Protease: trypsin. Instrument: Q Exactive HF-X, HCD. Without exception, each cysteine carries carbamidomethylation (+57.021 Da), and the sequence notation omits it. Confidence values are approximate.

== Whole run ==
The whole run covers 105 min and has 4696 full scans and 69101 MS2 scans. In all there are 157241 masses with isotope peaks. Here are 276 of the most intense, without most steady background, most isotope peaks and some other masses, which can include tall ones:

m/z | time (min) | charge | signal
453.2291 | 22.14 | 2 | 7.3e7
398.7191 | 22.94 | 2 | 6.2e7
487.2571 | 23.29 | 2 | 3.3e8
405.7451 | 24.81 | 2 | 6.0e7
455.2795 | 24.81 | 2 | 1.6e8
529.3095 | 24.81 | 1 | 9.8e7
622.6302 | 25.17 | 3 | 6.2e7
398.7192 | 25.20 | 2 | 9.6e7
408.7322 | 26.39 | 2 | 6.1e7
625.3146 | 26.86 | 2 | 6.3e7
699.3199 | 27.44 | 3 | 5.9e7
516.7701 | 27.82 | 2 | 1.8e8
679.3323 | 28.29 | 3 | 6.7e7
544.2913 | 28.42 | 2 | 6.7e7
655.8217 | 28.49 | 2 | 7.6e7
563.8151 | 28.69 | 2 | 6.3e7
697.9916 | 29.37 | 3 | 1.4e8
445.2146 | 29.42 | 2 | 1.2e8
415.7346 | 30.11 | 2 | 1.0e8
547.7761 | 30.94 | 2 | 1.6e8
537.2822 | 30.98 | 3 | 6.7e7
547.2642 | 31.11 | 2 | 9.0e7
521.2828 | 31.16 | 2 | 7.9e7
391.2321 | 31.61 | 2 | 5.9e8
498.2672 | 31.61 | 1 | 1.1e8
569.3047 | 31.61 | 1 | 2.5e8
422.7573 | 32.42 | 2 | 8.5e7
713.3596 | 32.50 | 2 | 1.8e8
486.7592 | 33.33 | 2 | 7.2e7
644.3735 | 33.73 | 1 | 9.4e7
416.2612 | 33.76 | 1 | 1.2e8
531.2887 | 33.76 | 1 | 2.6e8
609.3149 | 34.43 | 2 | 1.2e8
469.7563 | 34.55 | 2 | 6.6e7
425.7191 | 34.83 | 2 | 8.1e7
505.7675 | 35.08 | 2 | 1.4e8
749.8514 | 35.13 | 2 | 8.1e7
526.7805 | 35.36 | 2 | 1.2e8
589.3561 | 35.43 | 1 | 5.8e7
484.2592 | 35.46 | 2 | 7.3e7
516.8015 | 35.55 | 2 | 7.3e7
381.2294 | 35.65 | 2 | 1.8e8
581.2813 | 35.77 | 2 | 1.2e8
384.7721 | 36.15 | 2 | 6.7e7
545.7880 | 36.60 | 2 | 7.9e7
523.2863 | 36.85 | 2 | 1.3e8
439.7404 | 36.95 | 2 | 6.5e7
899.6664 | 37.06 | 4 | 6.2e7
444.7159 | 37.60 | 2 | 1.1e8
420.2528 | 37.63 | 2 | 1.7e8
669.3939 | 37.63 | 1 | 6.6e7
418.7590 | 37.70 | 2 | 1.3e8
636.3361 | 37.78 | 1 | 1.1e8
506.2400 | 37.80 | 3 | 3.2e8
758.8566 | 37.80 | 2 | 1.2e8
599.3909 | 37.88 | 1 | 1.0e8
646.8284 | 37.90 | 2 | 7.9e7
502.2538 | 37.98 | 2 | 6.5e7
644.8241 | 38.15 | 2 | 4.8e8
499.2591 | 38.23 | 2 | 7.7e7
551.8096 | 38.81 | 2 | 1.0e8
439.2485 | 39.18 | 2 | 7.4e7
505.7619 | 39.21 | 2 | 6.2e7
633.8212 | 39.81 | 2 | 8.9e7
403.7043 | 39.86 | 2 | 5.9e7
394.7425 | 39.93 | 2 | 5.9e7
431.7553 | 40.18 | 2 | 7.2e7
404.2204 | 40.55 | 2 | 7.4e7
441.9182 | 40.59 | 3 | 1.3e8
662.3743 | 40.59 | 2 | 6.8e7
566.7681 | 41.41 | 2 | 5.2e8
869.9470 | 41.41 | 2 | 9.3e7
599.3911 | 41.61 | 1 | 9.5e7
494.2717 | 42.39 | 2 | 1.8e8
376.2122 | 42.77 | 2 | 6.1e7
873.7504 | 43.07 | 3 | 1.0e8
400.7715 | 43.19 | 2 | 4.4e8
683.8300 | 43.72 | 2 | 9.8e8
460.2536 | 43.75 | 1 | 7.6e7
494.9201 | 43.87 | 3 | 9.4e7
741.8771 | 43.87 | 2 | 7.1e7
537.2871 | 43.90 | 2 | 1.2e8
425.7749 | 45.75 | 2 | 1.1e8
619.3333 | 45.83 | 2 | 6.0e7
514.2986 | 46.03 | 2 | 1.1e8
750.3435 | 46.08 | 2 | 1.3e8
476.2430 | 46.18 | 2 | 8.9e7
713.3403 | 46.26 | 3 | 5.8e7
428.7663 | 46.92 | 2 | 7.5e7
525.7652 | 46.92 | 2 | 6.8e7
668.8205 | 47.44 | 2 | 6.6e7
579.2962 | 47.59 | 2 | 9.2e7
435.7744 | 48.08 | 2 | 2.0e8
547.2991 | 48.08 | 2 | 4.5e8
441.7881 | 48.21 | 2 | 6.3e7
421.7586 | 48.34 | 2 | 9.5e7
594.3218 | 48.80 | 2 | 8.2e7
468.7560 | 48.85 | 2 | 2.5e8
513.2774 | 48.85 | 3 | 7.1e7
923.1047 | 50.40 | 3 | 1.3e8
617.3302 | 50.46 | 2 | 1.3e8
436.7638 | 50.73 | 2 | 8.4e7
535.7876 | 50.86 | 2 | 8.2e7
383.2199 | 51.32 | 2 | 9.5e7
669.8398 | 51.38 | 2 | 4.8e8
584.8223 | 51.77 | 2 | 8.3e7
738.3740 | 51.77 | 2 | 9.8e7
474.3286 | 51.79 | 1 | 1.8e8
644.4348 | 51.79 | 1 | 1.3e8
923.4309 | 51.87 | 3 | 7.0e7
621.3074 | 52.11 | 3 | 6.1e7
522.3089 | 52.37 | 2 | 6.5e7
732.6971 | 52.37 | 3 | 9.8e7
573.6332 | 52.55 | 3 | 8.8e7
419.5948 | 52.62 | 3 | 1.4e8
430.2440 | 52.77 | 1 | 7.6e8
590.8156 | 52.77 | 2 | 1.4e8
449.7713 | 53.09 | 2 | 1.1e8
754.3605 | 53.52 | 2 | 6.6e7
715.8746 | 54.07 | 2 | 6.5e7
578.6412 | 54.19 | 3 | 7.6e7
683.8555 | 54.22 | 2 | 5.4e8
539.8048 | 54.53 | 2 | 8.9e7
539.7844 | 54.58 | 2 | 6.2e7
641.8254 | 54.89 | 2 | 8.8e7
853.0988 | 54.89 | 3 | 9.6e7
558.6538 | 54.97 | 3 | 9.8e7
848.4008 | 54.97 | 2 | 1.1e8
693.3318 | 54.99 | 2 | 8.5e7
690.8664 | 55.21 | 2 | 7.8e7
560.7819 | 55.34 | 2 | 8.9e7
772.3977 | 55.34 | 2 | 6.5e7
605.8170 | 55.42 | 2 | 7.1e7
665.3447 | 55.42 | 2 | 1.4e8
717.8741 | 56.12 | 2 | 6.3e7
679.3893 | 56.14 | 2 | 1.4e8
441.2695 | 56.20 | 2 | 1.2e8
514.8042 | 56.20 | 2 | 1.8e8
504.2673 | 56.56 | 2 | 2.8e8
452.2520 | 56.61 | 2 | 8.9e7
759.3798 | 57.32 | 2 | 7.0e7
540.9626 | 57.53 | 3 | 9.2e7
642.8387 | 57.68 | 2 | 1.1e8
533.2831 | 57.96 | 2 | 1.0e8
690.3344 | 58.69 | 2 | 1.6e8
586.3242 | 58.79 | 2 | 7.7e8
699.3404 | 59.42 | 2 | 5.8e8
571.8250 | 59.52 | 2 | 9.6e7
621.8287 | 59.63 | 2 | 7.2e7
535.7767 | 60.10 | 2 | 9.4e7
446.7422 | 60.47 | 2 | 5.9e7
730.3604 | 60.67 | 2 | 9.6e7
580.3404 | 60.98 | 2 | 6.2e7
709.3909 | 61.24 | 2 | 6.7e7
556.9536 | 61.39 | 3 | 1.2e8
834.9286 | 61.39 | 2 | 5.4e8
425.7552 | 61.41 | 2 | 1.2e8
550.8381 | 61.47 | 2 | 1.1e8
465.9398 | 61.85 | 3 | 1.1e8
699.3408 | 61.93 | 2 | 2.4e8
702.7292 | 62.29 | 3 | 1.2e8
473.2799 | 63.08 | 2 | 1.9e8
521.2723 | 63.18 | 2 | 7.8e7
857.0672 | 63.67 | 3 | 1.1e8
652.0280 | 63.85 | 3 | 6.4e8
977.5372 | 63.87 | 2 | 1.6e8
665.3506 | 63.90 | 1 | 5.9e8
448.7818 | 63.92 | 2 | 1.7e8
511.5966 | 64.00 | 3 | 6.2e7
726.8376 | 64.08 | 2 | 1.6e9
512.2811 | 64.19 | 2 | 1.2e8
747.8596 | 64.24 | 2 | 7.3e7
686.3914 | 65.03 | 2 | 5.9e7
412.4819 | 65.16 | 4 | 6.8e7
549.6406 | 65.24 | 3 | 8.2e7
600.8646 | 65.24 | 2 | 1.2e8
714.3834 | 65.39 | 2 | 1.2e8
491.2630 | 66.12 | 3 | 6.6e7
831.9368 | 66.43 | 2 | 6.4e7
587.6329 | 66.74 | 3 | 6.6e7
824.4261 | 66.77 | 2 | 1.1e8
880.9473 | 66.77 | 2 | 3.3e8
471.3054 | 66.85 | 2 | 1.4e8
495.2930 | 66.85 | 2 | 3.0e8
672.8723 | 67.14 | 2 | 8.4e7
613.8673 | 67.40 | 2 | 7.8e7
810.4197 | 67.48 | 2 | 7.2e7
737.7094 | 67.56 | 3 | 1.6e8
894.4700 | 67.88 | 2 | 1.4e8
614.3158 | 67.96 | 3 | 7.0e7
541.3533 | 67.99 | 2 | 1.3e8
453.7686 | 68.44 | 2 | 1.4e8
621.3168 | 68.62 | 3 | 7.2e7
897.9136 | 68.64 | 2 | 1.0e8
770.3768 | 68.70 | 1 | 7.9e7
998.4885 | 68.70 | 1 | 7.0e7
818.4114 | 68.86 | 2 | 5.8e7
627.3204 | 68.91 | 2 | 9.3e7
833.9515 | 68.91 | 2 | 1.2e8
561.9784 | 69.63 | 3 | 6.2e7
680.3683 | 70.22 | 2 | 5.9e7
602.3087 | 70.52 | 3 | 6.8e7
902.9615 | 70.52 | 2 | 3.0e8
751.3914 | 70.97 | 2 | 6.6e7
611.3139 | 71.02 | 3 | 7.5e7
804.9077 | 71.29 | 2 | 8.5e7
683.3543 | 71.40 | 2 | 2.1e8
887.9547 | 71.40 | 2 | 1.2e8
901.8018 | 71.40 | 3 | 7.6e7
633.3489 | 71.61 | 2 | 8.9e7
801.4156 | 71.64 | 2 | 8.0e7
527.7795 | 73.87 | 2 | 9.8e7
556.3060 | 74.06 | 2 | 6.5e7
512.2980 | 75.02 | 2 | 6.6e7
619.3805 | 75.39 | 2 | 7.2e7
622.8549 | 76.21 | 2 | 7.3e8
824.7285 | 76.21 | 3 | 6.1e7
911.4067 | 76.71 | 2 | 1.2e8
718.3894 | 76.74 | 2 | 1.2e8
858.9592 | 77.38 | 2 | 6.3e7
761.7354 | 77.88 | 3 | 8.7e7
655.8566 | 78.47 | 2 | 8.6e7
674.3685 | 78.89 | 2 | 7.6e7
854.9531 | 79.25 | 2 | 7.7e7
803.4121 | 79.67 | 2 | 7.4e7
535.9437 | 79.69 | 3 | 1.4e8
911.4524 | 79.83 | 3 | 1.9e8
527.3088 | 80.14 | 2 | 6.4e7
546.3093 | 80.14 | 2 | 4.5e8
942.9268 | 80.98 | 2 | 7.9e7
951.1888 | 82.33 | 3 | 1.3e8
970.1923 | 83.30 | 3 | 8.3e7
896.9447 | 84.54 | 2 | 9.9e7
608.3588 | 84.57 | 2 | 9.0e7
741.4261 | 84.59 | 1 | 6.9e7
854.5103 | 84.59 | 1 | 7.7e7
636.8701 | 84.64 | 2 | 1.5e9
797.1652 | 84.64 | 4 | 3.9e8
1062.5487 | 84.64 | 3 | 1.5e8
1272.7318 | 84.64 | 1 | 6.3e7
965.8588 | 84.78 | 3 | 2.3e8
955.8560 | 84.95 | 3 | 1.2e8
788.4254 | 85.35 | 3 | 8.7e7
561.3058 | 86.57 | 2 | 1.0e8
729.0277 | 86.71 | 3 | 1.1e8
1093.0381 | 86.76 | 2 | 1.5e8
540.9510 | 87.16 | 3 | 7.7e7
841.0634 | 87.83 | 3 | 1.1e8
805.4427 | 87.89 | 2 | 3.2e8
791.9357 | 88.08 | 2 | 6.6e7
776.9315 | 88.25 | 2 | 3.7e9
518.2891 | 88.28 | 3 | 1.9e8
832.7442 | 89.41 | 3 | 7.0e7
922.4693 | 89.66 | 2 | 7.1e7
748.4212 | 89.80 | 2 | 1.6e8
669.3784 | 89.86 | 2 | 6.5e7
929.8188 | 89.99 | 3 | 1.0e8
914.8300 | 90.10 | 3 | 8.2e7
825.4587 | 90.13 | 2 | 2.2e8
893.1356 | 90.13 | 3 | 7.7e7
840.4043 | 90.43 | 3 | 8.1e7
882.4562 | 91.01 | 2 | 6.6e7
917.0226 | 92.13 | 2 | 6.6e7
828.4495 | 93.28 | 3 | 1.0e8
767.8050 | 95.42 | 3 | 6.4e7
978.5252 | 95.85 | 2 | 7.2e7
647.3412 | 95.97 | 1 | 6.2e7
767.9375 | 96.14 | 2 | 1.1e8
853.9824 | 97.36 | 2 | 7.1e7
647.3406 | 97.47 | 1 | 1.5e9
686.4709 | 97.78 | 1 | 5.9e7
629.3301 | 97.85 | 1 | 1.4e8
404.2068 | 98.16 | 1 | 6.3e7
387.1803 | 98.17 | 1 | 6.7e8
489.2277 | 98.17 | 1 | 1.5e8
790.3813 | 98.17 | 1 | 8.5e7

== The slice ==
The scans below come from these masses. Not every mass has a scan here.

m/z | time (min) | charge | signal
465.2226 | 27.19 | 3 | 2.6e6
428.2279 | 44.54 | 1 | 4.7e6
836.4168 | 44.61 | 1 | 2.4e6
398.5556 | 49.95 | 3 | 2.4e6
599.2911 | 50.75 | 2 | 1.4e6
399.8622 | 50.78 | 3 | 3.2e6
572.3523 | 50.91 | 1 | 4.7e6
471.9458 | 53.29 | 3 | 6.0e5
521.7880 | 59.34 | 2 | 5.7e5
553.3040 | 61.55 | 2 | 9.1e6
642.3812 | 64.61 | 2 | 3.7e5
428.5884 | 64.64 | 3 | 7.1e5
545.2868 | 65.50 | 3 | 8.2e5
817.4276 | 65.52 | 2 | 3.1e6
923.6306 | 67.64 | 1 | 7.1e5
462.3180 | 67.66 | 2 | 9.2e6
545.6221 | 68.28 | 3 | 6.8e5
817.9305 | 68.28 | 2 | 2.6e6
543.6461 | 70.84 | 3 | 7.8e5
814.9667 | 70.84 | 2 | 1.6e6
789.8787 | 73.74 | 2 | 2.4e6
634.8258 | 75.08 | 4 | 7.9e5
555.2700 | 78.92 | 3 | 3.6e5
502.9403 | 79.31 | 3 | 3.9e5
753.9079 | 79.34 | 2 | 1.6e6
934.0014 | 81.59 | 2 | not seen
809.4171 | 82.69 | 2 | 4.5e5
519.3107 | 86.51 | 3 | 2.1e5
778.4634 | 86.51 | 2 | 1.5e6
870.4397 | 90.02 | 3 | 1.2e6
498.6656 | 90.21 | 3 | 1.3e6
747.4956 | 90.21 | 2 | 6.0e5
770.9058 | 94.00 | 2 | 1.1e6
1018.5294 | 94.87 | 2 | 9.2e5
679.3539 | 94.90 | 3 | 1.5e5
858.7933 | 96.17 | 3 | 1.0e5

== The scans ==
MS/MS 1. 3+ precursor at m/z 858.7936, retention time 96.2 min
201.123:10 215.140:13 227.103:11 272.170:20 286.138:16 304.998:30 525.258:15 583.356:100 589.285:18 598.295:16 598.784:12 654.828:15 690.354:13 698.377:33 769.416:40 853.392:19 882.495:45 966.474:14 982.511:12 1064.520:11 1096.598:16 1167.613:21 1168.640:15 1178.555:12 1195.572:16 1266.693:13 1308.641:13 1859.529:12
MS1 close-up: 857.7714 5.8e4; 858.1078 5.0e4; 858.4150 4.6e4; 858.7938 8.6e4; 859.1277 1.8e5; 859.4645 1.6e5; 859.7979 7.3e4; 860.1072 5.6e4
Peptide candidates: {"IMHEVNELTQIVADVIADPTLPR": "90%"}
Fragment ions: 272.170: y2, 583.356: y5, 698.377: y6, 769.416: y7, 882.495: y8, 1096.598: y10, 1167.613: y11, 1266.693: y12, 853.392: b7, 966.474: b8, 1195.572: b10, 598.295: b10++, 1308.641: b11, 654.828: b11++, 525.258: b9-H2O++, 1178.555: b10-NH3, 589.285: b10-H2O++, 215.140: int. LT, 286.138: int. VAD

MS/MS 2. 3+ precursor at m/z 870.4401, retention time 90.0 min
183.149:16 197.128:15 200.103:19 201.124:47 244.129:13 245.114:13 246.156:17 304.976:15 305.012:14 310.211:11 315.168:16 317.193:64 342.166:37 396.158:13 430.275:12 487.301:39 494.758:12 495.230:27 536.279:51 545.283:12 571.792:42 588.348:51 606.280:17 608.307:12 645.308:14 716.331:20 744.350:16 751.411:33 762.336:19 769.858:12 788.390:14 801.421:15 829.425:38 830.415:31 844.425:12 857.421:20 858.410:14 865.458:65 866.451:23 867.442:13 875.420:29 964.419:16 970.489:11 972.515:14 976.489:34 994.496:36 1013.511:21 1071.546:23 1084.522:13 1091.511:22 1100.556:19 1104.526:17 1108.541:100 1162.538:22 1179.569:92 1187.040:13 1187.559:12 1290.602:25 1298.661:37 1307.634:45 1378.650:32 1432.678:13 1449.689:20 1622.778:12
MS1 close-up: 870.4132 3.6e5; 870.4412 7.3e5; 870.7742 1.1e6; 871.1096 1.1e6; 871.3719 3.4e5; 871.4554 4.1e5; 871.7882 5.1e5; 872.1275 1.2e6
Peptide candidates: {"TVGSSMAQLLTAAAQANENYTGIAAR": "99%"}
Fragment ions: 246.156: y2, 317.193: y3, 430.275: y4, 487.301: y5, 588.348: y6, 751.411: y7, 865.458: y8, 994.496: y9, 1108.541: y10, 1179.569: y11, 1307.634: y12, 1378.650: y13, 1449.689: y14, 201.124: b2, 762.336: b8, 875.420: b9, 976.489: y9-H2O, 1091.511: y10-NH3, 1162.538: y11-NH3, 1290.602: y12-NH3, 645.308: y12-H2O++, 1432.678: y14-NH3, 857.421: b9-H2O, 858.410: b9-NH3, 970.489: b10-H2O, 1071.546: b11-H2O, 200.103: int. AQ, 244.129: int. VGS, 315.168: int. TAAA

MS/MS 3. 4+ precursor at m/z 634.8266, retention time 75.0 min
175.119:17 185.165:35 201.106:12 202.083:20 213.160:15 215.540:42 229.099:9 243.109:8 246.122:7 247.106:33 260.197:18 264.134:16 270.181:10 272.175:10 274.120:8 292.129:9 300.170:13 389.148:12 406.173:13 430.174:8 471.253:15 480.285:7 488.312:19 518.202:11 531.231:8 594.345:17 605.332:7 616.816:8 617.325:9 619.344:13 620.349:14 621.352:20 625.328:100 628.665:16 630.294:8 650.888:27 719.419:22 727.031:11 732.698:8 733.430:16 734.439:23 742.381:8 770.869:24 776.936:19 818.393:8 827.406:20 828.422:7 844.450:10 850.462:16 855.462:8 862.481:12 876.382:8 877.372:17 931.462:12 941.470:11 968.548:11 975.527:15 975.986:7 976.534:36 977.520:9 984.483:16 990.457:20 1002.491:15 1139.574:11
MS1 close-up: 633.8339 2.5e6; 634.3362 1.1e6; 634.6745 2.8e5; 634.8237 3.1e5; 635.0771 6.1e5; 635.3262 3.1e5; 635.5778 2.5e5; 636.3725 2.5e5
Peptide candidates: {"IVGAPMSNLLTWNHATVTVCHSK": "99%"}
Fragment ions: 531.231: y4, 630.294: y5, 931.462: y8, 1002.491: y9, 1139.574: y10, 770.869: y13++, 827.406: y14++, 984.483: y17++, 732.698: y19+++, 213.160: b2, 270.181: b3, 818.393: y14-H2O++, 975.986: y17-NH3++, 185.165: a2

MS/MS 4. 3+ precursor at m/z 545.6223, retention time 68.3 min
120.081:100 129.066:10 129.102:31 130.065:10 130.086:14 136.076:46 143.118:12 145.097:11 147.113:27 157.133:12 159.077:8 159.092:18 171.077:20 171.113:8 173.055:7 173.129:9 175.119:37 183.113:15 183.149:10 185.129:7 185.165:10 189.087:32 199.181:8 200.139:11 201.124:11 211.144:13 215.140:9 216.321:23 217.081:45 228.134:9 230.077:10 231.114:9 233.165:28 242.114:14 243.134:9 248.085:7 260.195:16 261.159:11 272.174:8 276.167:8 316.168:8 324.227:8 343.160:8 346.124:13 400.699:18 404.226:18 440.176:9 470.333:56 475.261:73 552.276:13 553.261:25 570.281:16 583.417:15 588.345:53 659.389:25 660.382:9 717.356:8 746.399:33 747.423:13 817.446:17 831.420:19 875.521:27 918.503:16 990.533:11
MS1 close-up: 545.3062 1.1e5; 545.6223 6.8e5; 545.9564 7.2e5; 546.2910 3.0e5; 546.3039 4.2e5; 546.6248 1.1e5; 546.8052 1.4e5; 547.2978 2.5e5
Peptide candidates: {"QVDNLFTASAIAQTR": "99%"}
Fragment ions: 175.119: y1, 276.167: y2, 404.226: y3, 475.261: y4, 588.345: y5, 659.389: y6, 817.446: y8, 918.503: y9, 228.134: b2, 343.160: b3, 570.281: b5, 717.356: b6, 440.176: b4-NH3, 552.276: b5-H2O, 553.261: b5-NH3, 200.139: a2, 120.081: imm(F)
Probably co-isolated: TDEYLPILK (2+), giving 147.113: y1, 217.081: b2, 260.195: y2, 346.124: b3, 470.333: y4, 583.417: y5, 875.521: y7

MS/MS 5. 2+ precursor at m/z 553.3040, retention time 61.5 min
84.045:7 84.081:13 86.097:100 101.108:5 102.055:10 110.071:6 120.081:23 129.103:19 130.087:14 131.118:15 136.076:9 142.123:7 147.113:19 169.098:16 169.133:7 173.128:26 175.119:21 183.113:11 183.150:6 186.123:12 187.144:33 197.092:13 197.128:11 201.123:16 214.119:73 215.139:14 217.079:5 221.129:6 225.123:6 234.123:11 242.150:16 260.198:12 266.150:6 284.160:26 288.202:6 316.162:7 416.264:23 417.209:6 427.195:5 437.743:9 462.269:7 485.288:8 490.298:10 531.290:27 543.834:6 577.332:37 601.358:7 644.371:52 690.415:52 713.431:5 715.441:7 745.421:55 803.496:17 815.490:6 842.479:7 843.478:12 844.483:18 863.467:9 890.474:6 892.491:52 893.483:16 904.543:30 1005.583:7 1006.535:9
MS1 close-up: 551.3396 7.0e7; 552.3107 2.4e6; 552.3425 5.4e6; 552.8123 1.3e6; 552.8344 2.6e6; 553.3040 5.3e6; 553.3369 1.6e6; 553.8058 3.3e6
Peptide candidates: no peptide assigned

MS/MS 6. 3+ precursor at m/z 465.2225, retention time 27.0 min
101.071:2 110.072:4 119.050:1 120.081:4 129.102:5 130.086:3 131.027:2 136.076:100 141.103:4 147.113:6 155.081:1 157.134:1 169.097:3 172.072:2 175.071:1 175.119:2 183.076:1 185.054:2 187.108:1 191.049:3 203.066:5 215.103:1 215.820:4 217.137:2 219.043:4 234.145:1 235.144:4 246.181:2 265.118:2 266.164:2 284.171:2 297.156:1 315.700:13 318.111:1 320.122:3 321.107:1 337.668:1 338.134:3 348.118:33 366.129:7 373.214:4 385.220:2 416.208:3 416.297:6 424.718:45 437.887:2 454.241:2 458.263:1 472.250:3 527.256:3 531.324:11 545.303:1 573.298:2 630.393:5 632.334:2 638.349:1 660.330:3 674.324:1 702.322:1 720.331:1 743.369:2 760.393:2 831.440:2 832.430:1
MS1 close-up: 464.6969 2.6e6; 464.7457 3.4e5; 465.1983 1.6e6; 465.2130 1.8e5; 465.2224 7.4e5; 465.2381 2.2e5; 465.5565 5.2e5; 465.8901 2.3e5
Peptide candidates: {"RLDSM[Oxidation]TFNEHK": "90%"}
Fragment ions: 147.113: y1, 284.171: y2, 527.256: y4, 674.324: y5, 337.668: y5++, 385.220: b3, 472.250: b4, 720.331: b6, 129.102: y1-H2O, 130.086: y1-NH3, 454.241: b4-H2O, 702.322: b6-H2O, 110.072: imm(H), 120.081: imm(F)

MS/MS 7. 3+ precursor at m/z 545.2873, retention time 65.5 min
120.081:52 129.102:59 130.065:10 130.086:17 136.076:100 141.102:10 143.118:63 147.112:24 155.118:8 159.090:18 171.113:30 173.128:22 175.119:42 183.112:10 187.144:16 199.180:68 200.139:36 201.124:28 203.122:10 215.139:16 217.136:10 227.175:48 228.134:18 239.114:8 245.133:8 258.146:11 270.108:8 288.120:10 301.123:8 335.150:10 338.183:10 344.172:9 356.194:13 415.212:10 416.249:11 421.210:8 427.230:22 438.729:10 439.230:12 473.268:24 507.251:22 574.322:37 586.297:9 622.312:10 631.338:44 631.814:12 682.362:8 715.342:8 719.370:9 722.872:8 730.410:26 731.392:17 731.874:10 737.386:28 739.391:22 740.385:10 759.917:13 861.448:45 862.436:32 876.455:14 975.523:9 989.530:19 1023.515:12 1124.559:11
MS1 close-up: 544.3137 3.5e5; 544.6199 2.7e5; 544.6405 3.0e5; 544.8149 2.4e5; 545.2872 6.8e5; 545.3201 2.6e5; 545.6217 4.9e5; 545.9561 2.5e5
Peptide candidates: {"NIQAIEDIYTGPATK": "99%"}
Fragment ions: 147.112: y1, 416.249: y4, 473.268: y5, 574.322: y6, 737.386: y7, 228.134: b2, 356.194: b3, 427.230: b4, 129.102: y1-H2O, 130.086: y1-NH3, 719.370: y7-H2O, 338.183: b3-H2O, 200.139: a2, 136.076: imm(Y)

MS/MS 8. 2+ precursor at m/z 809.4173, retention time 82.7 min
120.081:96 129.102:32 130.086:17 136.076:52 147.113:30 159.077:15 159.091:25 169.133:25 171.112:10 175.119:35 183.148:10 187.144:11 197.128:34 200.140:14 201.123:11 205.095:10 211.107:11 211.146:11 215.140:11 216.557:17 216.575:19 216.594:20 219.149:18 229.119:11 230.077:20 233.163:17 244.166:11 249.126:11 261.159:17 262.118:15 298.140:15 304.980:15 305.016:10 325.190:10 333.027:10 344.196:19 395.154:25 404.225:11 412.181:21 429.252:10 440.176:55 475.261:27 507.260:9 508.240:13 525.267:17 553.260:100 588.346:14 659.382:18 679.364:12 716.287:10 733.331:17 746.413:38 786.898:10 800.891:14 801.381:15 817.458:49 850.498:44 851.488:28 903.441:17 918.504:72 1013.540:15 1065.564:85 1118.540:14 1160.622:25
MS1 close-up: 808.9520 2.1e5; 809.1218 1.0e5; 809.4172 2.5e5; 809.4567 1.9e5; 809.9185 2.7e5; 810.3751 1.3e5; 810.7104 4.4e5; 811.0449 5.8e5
Compared with scan 4, the neutral mass is about 17.03 Da lighter. Recurring here: that scan's y1, y3, y4, y5, y6, y8 and y9. Moved by the same mass: scan 4's b2 to 211.107, b5 to 553.260.
Peptide candidates: {"[Gln->pyro-Glu]-QVDNLFTASAIAQTR": "99%"}
Fragment ions: 175.119: y1, 404.225: y3, 475.261: y4, 588.346: y5, 659.382: y6, 746.413: y7, 817.458: y8, 918.504: y9, 1065.564: y10, 211.107: b2, 440.176: b4, 553.260: b5, 801.381: b7, 298.140: a3, 412.181: a4, 525.267: a5, 159.077: int. AS, 230.077: int. DN, 233.163: int. LF-CO, 261.159: int. LF, 120.081: imm(F)

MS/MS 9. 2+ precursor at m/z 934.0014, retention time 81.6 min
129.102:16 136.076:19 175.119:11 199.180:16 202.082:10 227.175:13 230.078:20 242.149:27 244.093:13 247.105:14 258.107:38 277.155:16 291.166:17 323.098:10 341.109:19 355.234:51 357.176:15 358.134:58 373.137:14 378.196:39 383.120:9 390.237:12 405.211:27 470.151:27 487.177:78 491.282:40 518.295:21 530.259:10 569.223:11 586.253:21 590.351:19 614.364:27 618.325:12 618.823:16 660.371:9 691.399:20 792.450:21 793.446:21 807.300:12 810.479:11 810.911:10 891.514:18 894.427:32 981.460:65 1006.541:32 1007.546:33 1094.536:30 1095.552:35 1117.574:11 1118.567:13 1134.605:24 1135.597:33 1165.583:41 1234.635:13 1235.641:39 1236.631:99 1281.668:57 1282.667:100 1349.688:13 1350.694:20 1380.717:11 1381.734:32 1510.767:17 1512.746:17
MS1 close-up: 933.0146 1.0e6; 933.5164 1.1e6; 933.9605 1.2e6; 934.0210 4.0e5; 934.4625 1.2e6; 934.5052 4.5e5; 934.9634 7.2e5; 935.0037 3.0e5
Peptide candidates: {"ILQYLAAISPYSSEVGR": "99%"}
Fragment ions: 175.119: y1, 894.427: y8, 981.460: y9, 1094.536: y10, 1165.583: y11, 1236.631: y12, 618.823: y12++, 1349.688: y13, 1512.746: y14, 227.175: b2, 355.234: b3, 518.295: b4, 530.259: y5-NH3, 614.364: b5-NH3, 199.180: a2, 405.211: int. LQY, 136.076: imm(Y), 1350.694: y13 isotope

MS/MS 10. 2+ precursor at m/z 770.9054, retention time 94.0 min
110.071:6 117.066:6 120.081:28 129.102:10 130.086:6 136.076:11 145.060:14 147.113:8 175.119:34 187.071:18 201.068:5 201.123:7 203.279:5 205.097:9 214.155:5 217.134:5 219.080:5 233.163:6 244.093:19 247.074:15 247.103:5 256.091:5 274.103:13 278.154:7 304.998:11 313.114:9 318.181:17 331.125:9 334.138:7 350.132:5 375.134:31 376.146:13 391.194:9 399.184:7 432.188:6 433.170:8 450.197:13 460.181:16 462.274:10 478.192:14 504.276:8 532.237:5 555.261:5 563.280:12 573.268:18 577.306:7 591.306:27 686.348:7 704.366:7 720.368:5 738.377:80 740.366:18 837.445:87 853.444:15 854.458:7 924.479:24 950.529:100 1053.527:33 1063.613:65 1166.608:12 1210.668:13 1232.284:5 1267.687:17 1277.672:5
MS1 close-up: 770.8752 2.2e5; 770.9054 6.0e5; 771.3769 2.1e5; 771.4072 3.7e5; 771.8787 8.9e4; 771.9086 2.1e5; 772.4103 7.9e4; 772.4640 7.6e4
Peptide candidates: {"SGEGFLLVFSLTDR": "99%"}
Fragment ions: 175.119: y1, 391.194: y3, 504.276: y4, 591.306: y5, 738.377: y6, 837.445: y7, 950.529: y8, 1063.613: y9, 145.060: b2, 274.103: b3, 331.125: b4, 478.192: b5, 704.366: b7, 720.368: y6-H2O, 256.091: b3-H2O, 313.114: b4-H2O, 460.181: b5-H2O, 573.268: b6-H2O, 686.348: b7-H2O, 117.066: a2, 450.197: a5, 187.071: int. GE, 201.123: int. SL, 205.097: int. GF, 244.093: int. GEG, 318.181: int. GFL, 334.138: int. EGF, 120.081: imm(F)

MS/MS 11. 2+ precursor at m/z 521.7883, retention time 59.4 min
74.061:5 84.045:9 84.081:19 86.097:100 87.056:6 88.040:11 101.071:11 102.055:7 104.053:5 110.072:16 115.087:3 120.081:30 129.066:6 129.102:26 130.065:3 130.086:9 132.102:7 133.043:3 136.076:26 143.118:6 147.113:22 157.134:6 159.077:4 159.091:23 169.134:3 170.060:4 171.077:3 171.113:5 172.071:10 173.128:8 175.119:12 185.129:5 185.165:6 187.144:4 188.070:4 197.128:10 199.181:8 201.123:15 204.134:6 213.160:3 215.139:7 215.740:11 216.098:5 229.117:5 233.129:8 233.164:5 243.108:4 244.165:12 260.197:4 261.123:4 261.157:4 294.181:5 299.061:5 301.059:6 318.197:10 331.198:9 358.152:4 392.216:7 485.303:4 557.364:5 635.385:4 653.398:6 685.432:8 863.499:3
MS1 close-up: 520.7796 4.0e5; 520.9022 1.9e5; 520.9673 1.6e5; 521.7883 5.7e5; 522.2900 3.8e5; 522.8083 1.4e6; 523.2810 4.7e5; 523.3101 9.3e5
Peptide candidates: {"NGWQIISPK": "99%"}
Fragment ions: 147.113: y1, 244.165: y2, 331.198: y3, 557.364: y5, 172.071: b2, 358.152: b3, 129.102: y1-H2O, 130.086: y1-NH3, 87.056: a1, 84.045: imm(Q-NH3), 84.081: imm(K-NH3), 86.097: imm(L/I), 101.071: imm(Q), 159.091: imm(W)

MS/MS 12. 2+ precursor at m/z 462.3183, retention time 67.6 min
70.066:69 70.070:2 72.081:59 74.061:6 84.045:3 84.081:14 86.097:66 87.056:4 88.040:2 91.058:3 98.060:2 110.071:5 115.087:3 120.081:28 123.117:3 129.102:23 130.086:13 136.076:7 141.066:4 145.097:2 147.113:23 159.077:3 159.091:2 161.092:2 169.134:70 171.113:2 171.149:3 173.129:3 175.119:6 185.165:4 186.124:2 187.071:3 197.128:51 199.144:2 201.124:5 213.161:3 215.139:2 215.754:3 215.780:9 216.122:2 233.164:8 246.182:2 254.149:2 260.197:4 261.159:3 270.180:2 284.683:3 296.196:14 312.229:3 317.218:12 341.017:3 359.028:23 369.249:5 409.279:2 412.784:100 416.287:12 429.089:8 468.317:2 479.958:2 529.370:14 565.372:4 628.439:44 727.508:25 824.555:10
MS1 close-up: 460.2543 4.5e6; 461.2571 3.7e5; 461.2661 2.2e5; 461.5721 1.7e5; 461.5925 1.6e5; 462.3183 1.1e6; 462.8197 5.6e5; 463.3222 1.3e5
Peptide candidates: {"VPVVLVGLK": "99%"}
Fragment ions: 147.113: y1, 260.197: y2, 317.218: y3, 416.287: y4, 529.370: y5, 628.439: y6, 727.508: y7, 824.555: y8, 412.784: y8++, 197.128: b2, 296.196: b3, 129.102: y1-H2O, 130.086: y1-NH3, 169.134: a2, 171.113: int. GL, 171.149: int. VV-CO, 185.165: int. VL-CO, 199.144: int. VV, 213.161: int. VL, 270.180: int. LVG, 312.229: int. VVL, 369.249: int. VLVG, 409.279: int. PVVL, 565.372: int. PVVLVG, 70.066: imm(P), 72.081: imm(V), 84.081: imm(K-NH3), 86.097: imm(L/I)

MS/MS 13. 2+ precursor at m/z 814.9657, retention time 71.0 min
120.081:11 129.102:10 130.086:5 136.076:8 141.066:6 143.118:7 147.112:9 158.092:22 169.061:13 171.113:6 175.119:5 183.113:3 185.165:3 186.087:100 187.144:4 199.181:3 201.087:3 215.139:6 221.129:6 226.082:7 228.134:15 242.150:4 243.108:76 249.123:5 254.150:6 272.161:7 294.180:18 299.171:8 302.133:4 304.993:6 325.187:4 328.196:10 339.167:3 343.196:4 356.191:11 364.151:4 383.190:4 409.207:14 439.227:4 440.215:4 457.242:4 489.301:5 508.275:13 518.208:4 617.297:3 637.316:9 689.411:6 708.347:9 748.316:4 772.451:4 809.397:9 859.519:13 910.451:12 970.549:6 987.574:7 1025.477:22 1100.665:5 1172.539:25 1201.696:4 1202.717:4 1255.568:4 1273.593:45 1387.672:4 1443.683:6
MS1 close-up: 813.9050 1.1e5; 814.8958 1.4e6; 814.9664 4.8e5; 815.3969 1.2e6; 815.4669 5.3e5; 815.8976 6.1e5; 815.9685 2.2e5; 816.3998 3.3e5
Peptide candidates: {"LNAETLQGLTVTQIK": "90%"}
Fragment ions: 147.112: y1, 489.301: y4, 689.411: y6, 859.519: y8, 987.574: y9, 1100.665: y10, 1201.696: y11, 228.134: b2, 299.171: b3, 129.102: y1-H2O, 130.086: y1-NH3, 970.549: y9-NH3

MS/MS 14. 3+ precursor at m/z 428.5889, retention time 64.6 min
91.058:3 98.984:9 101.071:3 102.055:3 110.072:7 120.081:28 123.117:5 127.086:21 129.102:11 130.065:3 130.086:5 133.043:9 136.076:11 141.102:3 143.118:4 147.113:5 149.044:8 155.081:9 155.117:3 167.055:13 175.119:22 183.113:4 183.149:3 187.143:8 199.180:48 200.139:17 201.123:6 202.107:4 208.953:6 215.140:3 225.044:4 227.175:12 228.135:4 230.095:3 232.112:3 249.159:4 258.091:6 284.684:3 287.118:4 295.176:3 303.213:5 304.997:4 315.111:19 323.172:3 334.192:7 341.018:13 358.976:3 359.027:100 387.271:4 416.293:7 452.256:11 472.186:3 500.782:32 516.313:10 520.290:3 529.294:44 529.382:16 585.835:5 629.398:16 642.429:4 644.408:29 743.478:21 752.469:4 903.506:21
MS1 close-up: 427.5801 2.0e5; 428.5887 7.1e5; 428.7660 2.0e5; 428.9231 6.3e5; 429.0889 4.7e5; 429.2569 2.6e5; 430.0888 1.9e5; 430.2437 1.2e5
Peptide candidates: {"LLGPCVDILKR": "99%"}
Fragment ions: 175.119: y1, 303.213: y2, 416.293: y3, 529.382: y4, 644.408: y5, 743.478: y6, 903.506: y7, 452.256: y7++, 500.782: y8++, 334.192: y8+++, 529.294: y9++, 585.835: y10++, 227.175: b2, 200.139: y3-NH3++, 520.290: y9-H2O++, 199.180: a2, 127.086: int. GP-CO, 155.081: int. GP, 230.095: int. PC-CO, 258.091: int. PC, 315.111: int. GPC, 472.186: int. PCVD, 133.043: imm(C(cam))

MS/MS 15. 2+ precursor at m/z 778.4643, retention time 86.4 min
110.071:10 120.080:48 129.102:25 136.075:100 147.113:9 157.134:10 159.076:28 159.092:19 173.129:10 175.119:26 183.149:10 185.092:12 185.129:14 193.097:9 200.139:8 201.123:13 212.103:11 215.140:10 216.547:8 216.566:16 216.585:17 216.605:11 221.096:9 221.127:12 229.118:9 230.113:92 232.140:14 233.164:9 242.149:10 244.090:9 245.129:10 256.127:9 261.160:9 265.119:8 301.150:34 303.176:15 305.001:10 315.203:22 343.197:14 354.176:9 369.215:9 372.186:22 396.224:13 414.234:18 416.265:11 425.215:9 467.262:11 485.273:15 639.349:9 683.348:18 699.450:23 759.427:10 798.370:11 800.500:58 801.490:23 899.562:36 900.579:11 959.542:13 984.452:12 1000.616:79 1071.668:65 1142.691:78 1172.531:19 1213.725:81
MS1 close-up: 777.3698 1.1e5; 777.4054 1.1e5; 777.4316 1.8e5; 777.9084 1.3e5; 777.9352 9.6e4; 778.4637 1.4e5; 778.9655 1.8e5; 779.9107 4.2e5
Peptide candidates: {"TGAIAAATLTGILVAGR": "99%"}
Fragment ions: 175.119: y1, 232.140: y2, 303.176: y3, 899.562: y9, 1000.616: y10, 1142.691: y12, 1213.725: y13, 159.076: b2, 230.113: b3, 343.197: b4, 414.234: b5, 485.273: b6, 212.103: b3-H2O, 396.224: b5-H2O, 467.262: b6-H2O, 639.349: b8-H2O, 315.203: a4, 157.134: int. AI-CO, 185.129: int. AI, 215.140: int. TL, 242.149: int. GAI

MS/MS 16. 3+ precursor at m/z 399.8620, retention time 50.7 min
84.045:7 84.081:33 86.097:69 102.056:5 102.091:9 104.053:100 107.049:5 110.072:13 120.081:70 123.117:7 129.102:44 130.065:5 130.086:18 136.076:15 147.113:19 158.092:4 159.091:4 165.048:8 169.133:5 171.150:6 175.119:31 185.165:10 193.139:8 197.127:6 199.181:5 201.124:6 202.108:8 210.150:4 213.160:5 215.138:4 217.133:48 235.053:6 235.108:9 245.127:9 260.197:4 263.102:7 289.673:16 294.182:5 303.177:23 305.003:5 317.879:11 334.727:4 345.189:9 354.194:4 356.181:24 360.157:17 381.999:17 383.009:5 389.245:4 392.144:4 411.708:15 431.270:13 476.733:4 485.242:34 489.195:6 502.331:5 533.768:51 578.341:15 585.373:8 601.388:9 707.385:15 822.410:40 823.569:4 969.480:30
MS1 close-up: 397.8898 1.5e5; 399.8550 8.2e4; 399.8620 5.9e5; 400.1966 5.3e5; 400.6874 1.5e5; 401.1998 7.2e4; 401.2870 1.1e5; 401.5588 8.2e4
Peptide candidates: {"MPFDEFKQR": "99%"}
Fragment ions: 175.119: y1, 303.177: y2, 431.270: y3, 578.341: y4, 289.673: y4++, 707.385: y5, 354.194: y5++, 822.410: y6, 411.708: y6++, 969.480: y7, 485.242: y7++, 533.768: y8++, 356.181: y8+++, 158.092: y1-NH3, 345.189: y5-H2O++, 476.733: y7-NH3++, 217.133: int. PF-CO, 235.108: int. FD-CO, 245.127: int. PF, 263.102: int. FD, 360.157: int. PFD, 392.144: int. FDE, 489.195: int. PFDE, 84.045: imm(E-H2O), 84.081: imm(K-NH3), 102.056: imm(E), 104.053: imm(M), 120.081: imm(F)

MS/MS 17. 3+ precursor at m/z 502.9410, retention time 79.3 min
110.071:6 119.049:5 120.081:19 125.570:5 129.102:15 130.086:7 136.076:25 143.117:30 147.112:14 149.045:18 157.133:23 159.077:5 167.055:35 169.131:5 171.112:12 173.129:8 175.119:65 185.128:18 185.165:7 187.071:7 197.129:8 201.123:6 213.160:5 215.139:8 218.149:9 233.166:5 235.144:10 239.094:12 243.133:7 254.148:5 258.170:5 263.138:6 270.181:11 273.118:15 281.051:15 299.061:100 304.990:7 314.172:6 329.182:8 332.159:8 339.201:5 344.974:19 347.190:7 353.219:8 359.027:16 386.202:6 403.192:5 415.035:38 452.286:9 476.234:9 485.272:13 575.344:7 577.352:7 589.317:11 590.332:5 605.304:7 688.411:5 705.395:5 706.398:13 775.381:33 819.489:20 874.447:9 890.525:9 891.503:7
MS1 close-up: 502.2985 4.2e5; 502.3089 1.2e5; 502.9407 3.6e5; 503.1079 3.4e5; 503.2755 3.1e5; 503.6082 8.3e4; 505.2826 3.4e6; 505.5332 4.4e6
Peptide candidates: {"AVVYSIVGELEEAK": "99%"}
Fragment ions: 147.112: y1, 218.149: y2, 347.190: y3, 476.234: y4, 589.317: y5, 775.381: y7, 874.447: y8, 171.112: b2, 270.181: b3, 129.102: y1-H2O, 130.086: y1-NH3, 201.123: y2-NH3, 329.182: y3-H2O, 143.117: a2, 136.076: imm(Y)

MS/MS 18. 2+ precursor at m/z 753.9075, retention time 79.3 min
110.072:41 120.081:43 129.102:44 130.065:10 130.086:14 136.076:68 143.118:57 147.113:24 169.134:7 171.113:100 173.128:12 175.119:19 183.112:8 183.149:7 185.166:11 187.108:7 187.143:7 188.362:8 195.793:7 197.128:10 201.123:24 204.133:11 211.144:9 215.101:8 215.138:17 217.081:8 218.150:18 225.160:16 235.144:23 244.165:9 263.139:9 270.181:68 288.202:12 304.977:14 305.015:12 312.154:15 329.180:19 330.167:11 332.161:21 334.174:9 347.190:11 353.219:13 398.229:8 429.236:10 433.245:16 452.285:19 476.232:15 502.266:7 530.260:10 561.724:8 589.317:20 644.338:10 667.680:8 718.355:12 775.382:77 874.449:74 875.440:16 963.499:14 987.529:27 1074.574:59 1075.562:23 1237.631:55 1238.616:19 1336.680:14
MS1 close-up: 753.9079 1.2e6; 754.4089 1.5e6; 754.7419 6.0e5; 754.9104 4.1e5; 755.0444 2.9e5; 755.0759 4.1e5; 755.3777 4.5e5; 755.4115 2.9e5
The same neutral mass as scan 17, at another charge and at about the same time. Recurring here: that scan's b3, y1, y2, y3, y4, y5, y7 and y8.
Peptide candidates: {"AVVYSIVGELEEAK": "99%"}
Fragment ions: 147.113: y1, 218.150: y2, 347.190: y3, 476.232: y4, 589.317: y5, 718.355: y6, 775.382: y7, 874.449: y8, 987.529: y9, 1074.574: y10, 1237.631: y11, 1336.680: y12, 171.113: b2, 270.181: b3, 433.245: b4, 129.102: y1-H2O, 130.086: y1-NH3, 201.123: y2-NH3, 329.180: y3-H2O, 330.167: y3-NH3, 502.266: b5-H2O, 143.118: a2, 235.144: int. VY-CO, 263.139: int. VY, 136.076: imm(Y)

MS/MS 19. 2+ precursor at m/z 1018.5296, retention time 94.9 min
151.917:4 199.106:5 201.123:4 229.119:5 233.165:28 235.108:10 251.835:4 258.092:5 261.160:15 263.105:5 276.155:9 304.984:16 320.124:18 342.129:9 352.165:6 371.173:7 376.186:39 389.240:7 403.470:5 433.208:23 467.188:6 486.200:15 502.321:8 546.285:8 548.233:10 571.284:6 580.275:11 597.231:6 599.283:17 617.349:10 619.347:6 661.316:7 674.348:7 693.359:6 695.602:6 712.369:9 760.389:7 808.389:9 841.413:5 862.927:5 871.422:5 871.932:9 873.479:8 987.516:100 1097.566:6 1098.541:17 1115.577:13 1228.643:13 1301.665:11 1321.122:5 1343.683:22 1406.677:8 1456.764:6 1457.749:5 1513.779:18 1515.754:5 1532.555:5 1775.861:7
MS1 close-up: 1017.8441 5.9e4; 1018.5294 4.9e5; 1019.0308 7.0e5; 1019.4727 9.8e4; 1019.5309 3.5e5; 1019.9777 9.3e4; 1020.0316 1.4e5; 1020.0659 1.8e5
Peptide candidates: {"FIDFGLDLQPCIDLIEK": "99%"}
Fragment ions: 276.155: y2, 389.240: y3, 502.321: y4, 617.349: y5, 987.516: y8, 1115.577: y9, 1228.643: y10, 1343.683: y11, 1456.764: y12, 1513.779: y13, 1775.861: y15, 261.160: b2, 376.186: b3, 580.275: b5, 693.359: b6, 808.389: b7, 1097.566: y9-H2O, 1098.541: y9-NH3, 233.165: a2, 201.123: int. ID-CO, 229.119: int. ID, 258.092: int. PC, 320.124: int. DFG, 371.173: int. PCI, 433.208: int. IDFG, 486.200: int. PCID, 599.283: int. PCIDL, 712.369: int. PCIDLI

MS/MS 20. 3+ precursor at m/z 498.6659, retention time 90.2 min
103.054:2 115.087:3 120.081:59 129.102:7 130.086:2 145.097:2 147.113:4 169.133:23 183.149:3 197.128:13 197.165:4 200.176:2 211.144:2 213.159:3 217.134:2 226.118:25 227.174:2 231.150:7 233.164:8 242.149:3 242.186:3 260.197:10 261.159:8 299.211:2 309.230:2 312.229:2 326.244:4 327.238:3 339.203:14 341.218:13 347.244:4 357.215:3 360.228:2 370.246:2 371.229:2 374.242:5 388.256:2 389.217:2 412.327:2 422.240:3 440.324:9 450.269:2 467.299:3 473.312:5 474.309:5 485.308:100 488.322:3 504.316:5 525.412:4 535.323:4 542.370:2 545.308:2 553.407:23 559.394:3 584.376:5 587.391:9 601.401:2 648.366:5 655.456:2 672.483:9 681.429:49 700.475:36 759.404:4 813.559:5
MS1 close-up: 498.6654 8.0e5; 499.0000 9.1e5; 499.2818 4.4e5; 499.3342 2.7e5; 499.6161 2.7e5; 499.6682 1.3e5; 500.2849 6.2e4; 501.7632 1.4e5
Peptide candidates: {"KVVIIFIPVPQLK": "99%"}
Fragment ions: 147.113: y1, 260.197: y2, 388.256: y3, 485.308: y4, 584.376: y5, 681.429: y6, 341.218: y6++, 327.238: b3, 440.324: b4, 553.407: b5, 700.475: b6, 813.559: b7, 129.102: y1-H2O, 130.086: y1-NH3, 242.186: y2-H2O, 370.246: y3-H2O, 371.229: y3-NH3, 467.299: y4-H2O, 211.144: b2-NH3, 309.230: b3-H2O, 200.176: a2, 412.327: a4, 525.412: a5, 672.483: a6, 169.133: int. PV-CO, 197.128: int. PV, 213.159: int. VI, 226.118: int. PQ, 227.174: int. II, 233.164: int. IF-CO, 242.149: int. QL, 261.159: int. IF, 312.229: int. VVI, 326.244: int. VII, 339.203: int. PQL, 374.242: int. IIF, 422.240: int. PVPQ, 473.312: int. VIIF, 535.323: int. PVPQL, 120.081: imm(F)

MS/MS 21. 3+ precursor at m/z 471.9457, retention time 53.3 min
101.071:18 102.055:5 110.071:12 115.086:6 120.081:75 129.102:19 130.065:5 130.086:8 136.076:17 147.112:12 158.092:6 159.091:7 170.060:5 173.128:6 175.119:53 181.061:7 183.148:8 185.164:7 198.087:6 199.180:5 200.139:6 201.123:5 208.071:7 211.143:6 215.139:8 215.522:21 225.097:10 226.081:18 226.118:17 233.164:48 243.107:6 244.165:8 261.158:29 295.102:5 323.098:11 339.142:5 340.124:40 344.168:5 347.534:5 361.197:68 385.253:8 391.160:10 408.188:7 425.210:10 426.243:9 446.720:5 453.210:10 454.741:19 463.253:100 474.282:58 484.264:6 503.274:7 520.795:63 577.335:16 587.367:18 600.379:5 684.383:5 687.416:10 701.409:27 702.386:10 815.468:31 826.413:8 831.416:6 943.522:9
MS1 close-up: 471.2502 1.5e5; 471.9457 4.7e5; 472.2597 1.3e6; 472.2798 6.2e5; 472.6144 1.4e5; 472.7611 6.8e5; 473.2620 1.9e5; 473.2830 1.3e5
Peptide candidates: {"FLLPQQSSKPIR": "99%"}
Fragment ions: 175.119: y1, 385.253: y3, 600.379: y5, 687.416: y6, 815.468: y7, 943.522: y8, 520.795: y9++, 347.534: y9+++, 577.335: y10++, 261.158: b2, 158.092: y1-NH3, 233.164: a2, 101.071: imm(Q), 120.081: imm(F)

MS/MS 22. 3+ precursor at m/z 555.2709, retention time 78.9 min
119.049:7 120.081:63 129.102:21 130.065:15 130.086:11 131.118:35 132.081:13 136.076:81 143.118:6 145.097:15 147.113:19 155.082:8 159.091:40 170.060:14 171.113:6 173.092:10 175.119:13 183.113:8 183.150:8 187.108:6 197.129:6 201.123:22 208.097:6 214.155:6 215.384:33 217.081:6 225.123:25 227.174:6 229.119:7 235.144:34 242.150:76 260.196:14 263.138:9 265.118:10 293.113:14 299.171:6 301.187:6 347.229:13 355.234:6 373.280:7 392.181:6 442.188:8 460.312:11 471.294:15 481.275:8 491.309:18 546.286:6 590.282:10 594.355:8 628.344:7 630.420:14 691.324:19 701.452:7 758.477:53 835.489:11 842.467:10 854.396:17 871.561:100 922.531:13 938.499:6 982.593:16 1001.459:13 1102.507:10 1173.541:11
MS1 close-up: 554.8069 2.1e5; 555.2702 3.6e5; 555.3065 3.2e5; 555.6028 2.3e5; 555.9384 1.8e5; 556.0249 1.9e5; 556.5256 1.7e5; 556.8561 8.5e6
Peptide candidates: {"VYEVATFYTMFHR": "99%"}
Fragment ions: 175.119: y1, 590.282: y4, 691.324: y5, 854.396: y6, 1001.459: y7, 1102.507: y8, 1173.541: y9, 263.138: b2, 392.181: b3, 235.144: a2, 120.081: imm(F), 136.076: imm(Y)

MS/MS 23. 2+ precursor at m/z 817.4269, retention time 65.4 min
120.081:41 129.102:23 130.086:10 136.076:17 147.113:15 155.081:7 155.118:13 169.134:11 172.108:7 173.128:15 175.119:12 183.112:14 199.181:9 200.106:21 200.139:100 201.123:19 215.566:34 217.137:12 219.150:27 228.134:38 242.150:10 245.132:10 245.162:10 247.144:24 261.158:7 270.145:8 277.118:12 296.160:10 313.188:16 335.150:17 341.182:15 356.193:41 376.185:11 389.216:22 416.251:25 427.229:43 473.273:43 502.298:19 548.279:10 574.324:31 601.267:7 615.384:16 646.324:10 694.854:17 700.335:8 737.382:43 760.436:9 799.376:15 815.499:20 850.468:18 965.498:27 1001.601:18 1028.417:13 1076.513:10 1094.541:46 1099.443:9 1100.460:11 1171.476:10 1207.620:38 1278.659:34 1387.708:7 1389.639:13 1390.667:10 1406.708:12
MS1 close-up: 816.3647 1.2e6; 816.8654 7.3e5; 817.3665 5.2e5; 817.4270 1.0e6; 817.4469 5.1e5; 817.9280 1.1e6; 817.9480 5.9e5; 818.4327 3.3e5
Same neutral mass as scan 7, in a different charge state and at about the same time. Shared peaks include that scan's b2, b3, b4, y1, y4, y5, y6 and y7.
Peptide candidates: {"NIQAIEDIYTGPATK": "99%"}
Fragment ions: 147.113: y1, 416.251: y4, 473.273: y5, 574.324: y6, 737.382: y7, 850.468: y8, 965.498: y9, 1094.541: y10, 1207.620: y11, 1278.659: y12, 1406.708: y13, 228.134: b2, 356.193: b3, 427.229: b4, 129.102: y1-H2O, 130.086: y1-NH3, 694.854: y13-H2O++, 200.139: a2, 155.081: int. GP, 242.150: int. IQ, 270.145: int. PAT, 313.188: int. IQA, 136.076: imm(Y)
Probably co-isolated: VFEEQSVTVIINQK (2+), giving 247.144: b2, 376.185: b3, 389.216: y3, 502.298: y4, 615.384: y5, 815.499: y7, 1001.601: y9

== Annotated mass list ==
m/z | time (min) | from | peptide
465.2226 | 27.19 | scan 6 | RLDSM[Oxidation]TFNEHK
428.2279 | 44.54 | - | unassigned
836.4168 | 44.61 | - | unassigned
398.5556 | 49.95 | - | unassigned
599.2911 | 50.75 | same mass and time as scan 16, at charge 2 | MPFDEFKQR
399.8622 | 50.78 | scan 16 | MPFDEFKQR
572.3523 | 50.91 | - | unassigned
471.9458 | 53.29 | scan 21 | FLLPQQSSKPIR
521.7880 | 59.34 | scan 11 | NGWQIISPK
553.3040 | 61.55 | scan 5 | unassigned
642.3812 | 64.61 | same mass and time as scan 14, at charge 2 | LLGPCVDILKR
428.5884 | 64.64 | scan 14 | LLGPCVDILKR
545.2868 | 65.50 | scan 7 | NIQAIEDIYTGPATK
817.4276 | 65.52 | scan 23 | NIQAIEDIYTGPATK
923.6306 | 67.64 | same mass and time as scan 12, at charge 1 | VPVVLVGLK
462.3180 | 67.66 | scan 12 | VPVVLVGLK
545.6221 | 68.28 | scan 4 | QVDNLFTASAIAQTR
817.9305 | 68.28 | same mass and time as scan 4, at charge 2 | QVDNLFTASAIAQTR
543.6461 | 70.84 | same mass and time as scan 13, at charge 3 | LNAETLQGLTVTQIK
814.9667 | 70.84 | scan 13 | LNAETLQGLTVTQIK
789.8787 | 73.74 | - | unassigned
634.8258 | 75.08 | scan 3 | IVGAPMSNLLTWNHATVTVCHSK
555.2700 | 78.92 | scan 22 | VYEVATFYTMFHR
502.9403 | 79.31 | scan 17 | AVVYSIVGELEEAK
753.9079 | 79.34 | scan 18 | AVVYSIVGELEEAK
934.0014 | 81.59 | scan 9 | ILQYLAAISPYSSEVGR
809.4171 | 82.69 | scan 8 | [Gln->pyro-Glu]-QVDNLFTASAIAQTR
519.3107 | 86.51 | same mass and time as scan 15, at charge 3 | TGAIAAATLTGILVAGR
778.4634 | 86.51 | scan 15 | TGAIAAATLTGILVAGR
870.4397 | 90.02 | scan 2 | TVGSSMAQLLTAAAQANENYTGIAAR
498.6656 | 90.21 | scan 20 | KVVIIFIPVPQLK
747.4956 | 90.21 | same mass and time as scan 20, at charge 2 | KVVIIFIPVPQLK
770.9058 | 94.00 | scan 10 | SGEGFLLVFSLTDR
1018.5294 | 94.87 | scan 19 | FIDFGLDLQPCIDLIEK
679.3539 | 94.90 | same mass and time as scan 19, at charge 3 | FIDFGLDLQPCIDLIEK
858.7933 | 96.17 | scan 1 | IMHEVNELTQIVADVIADPTLPR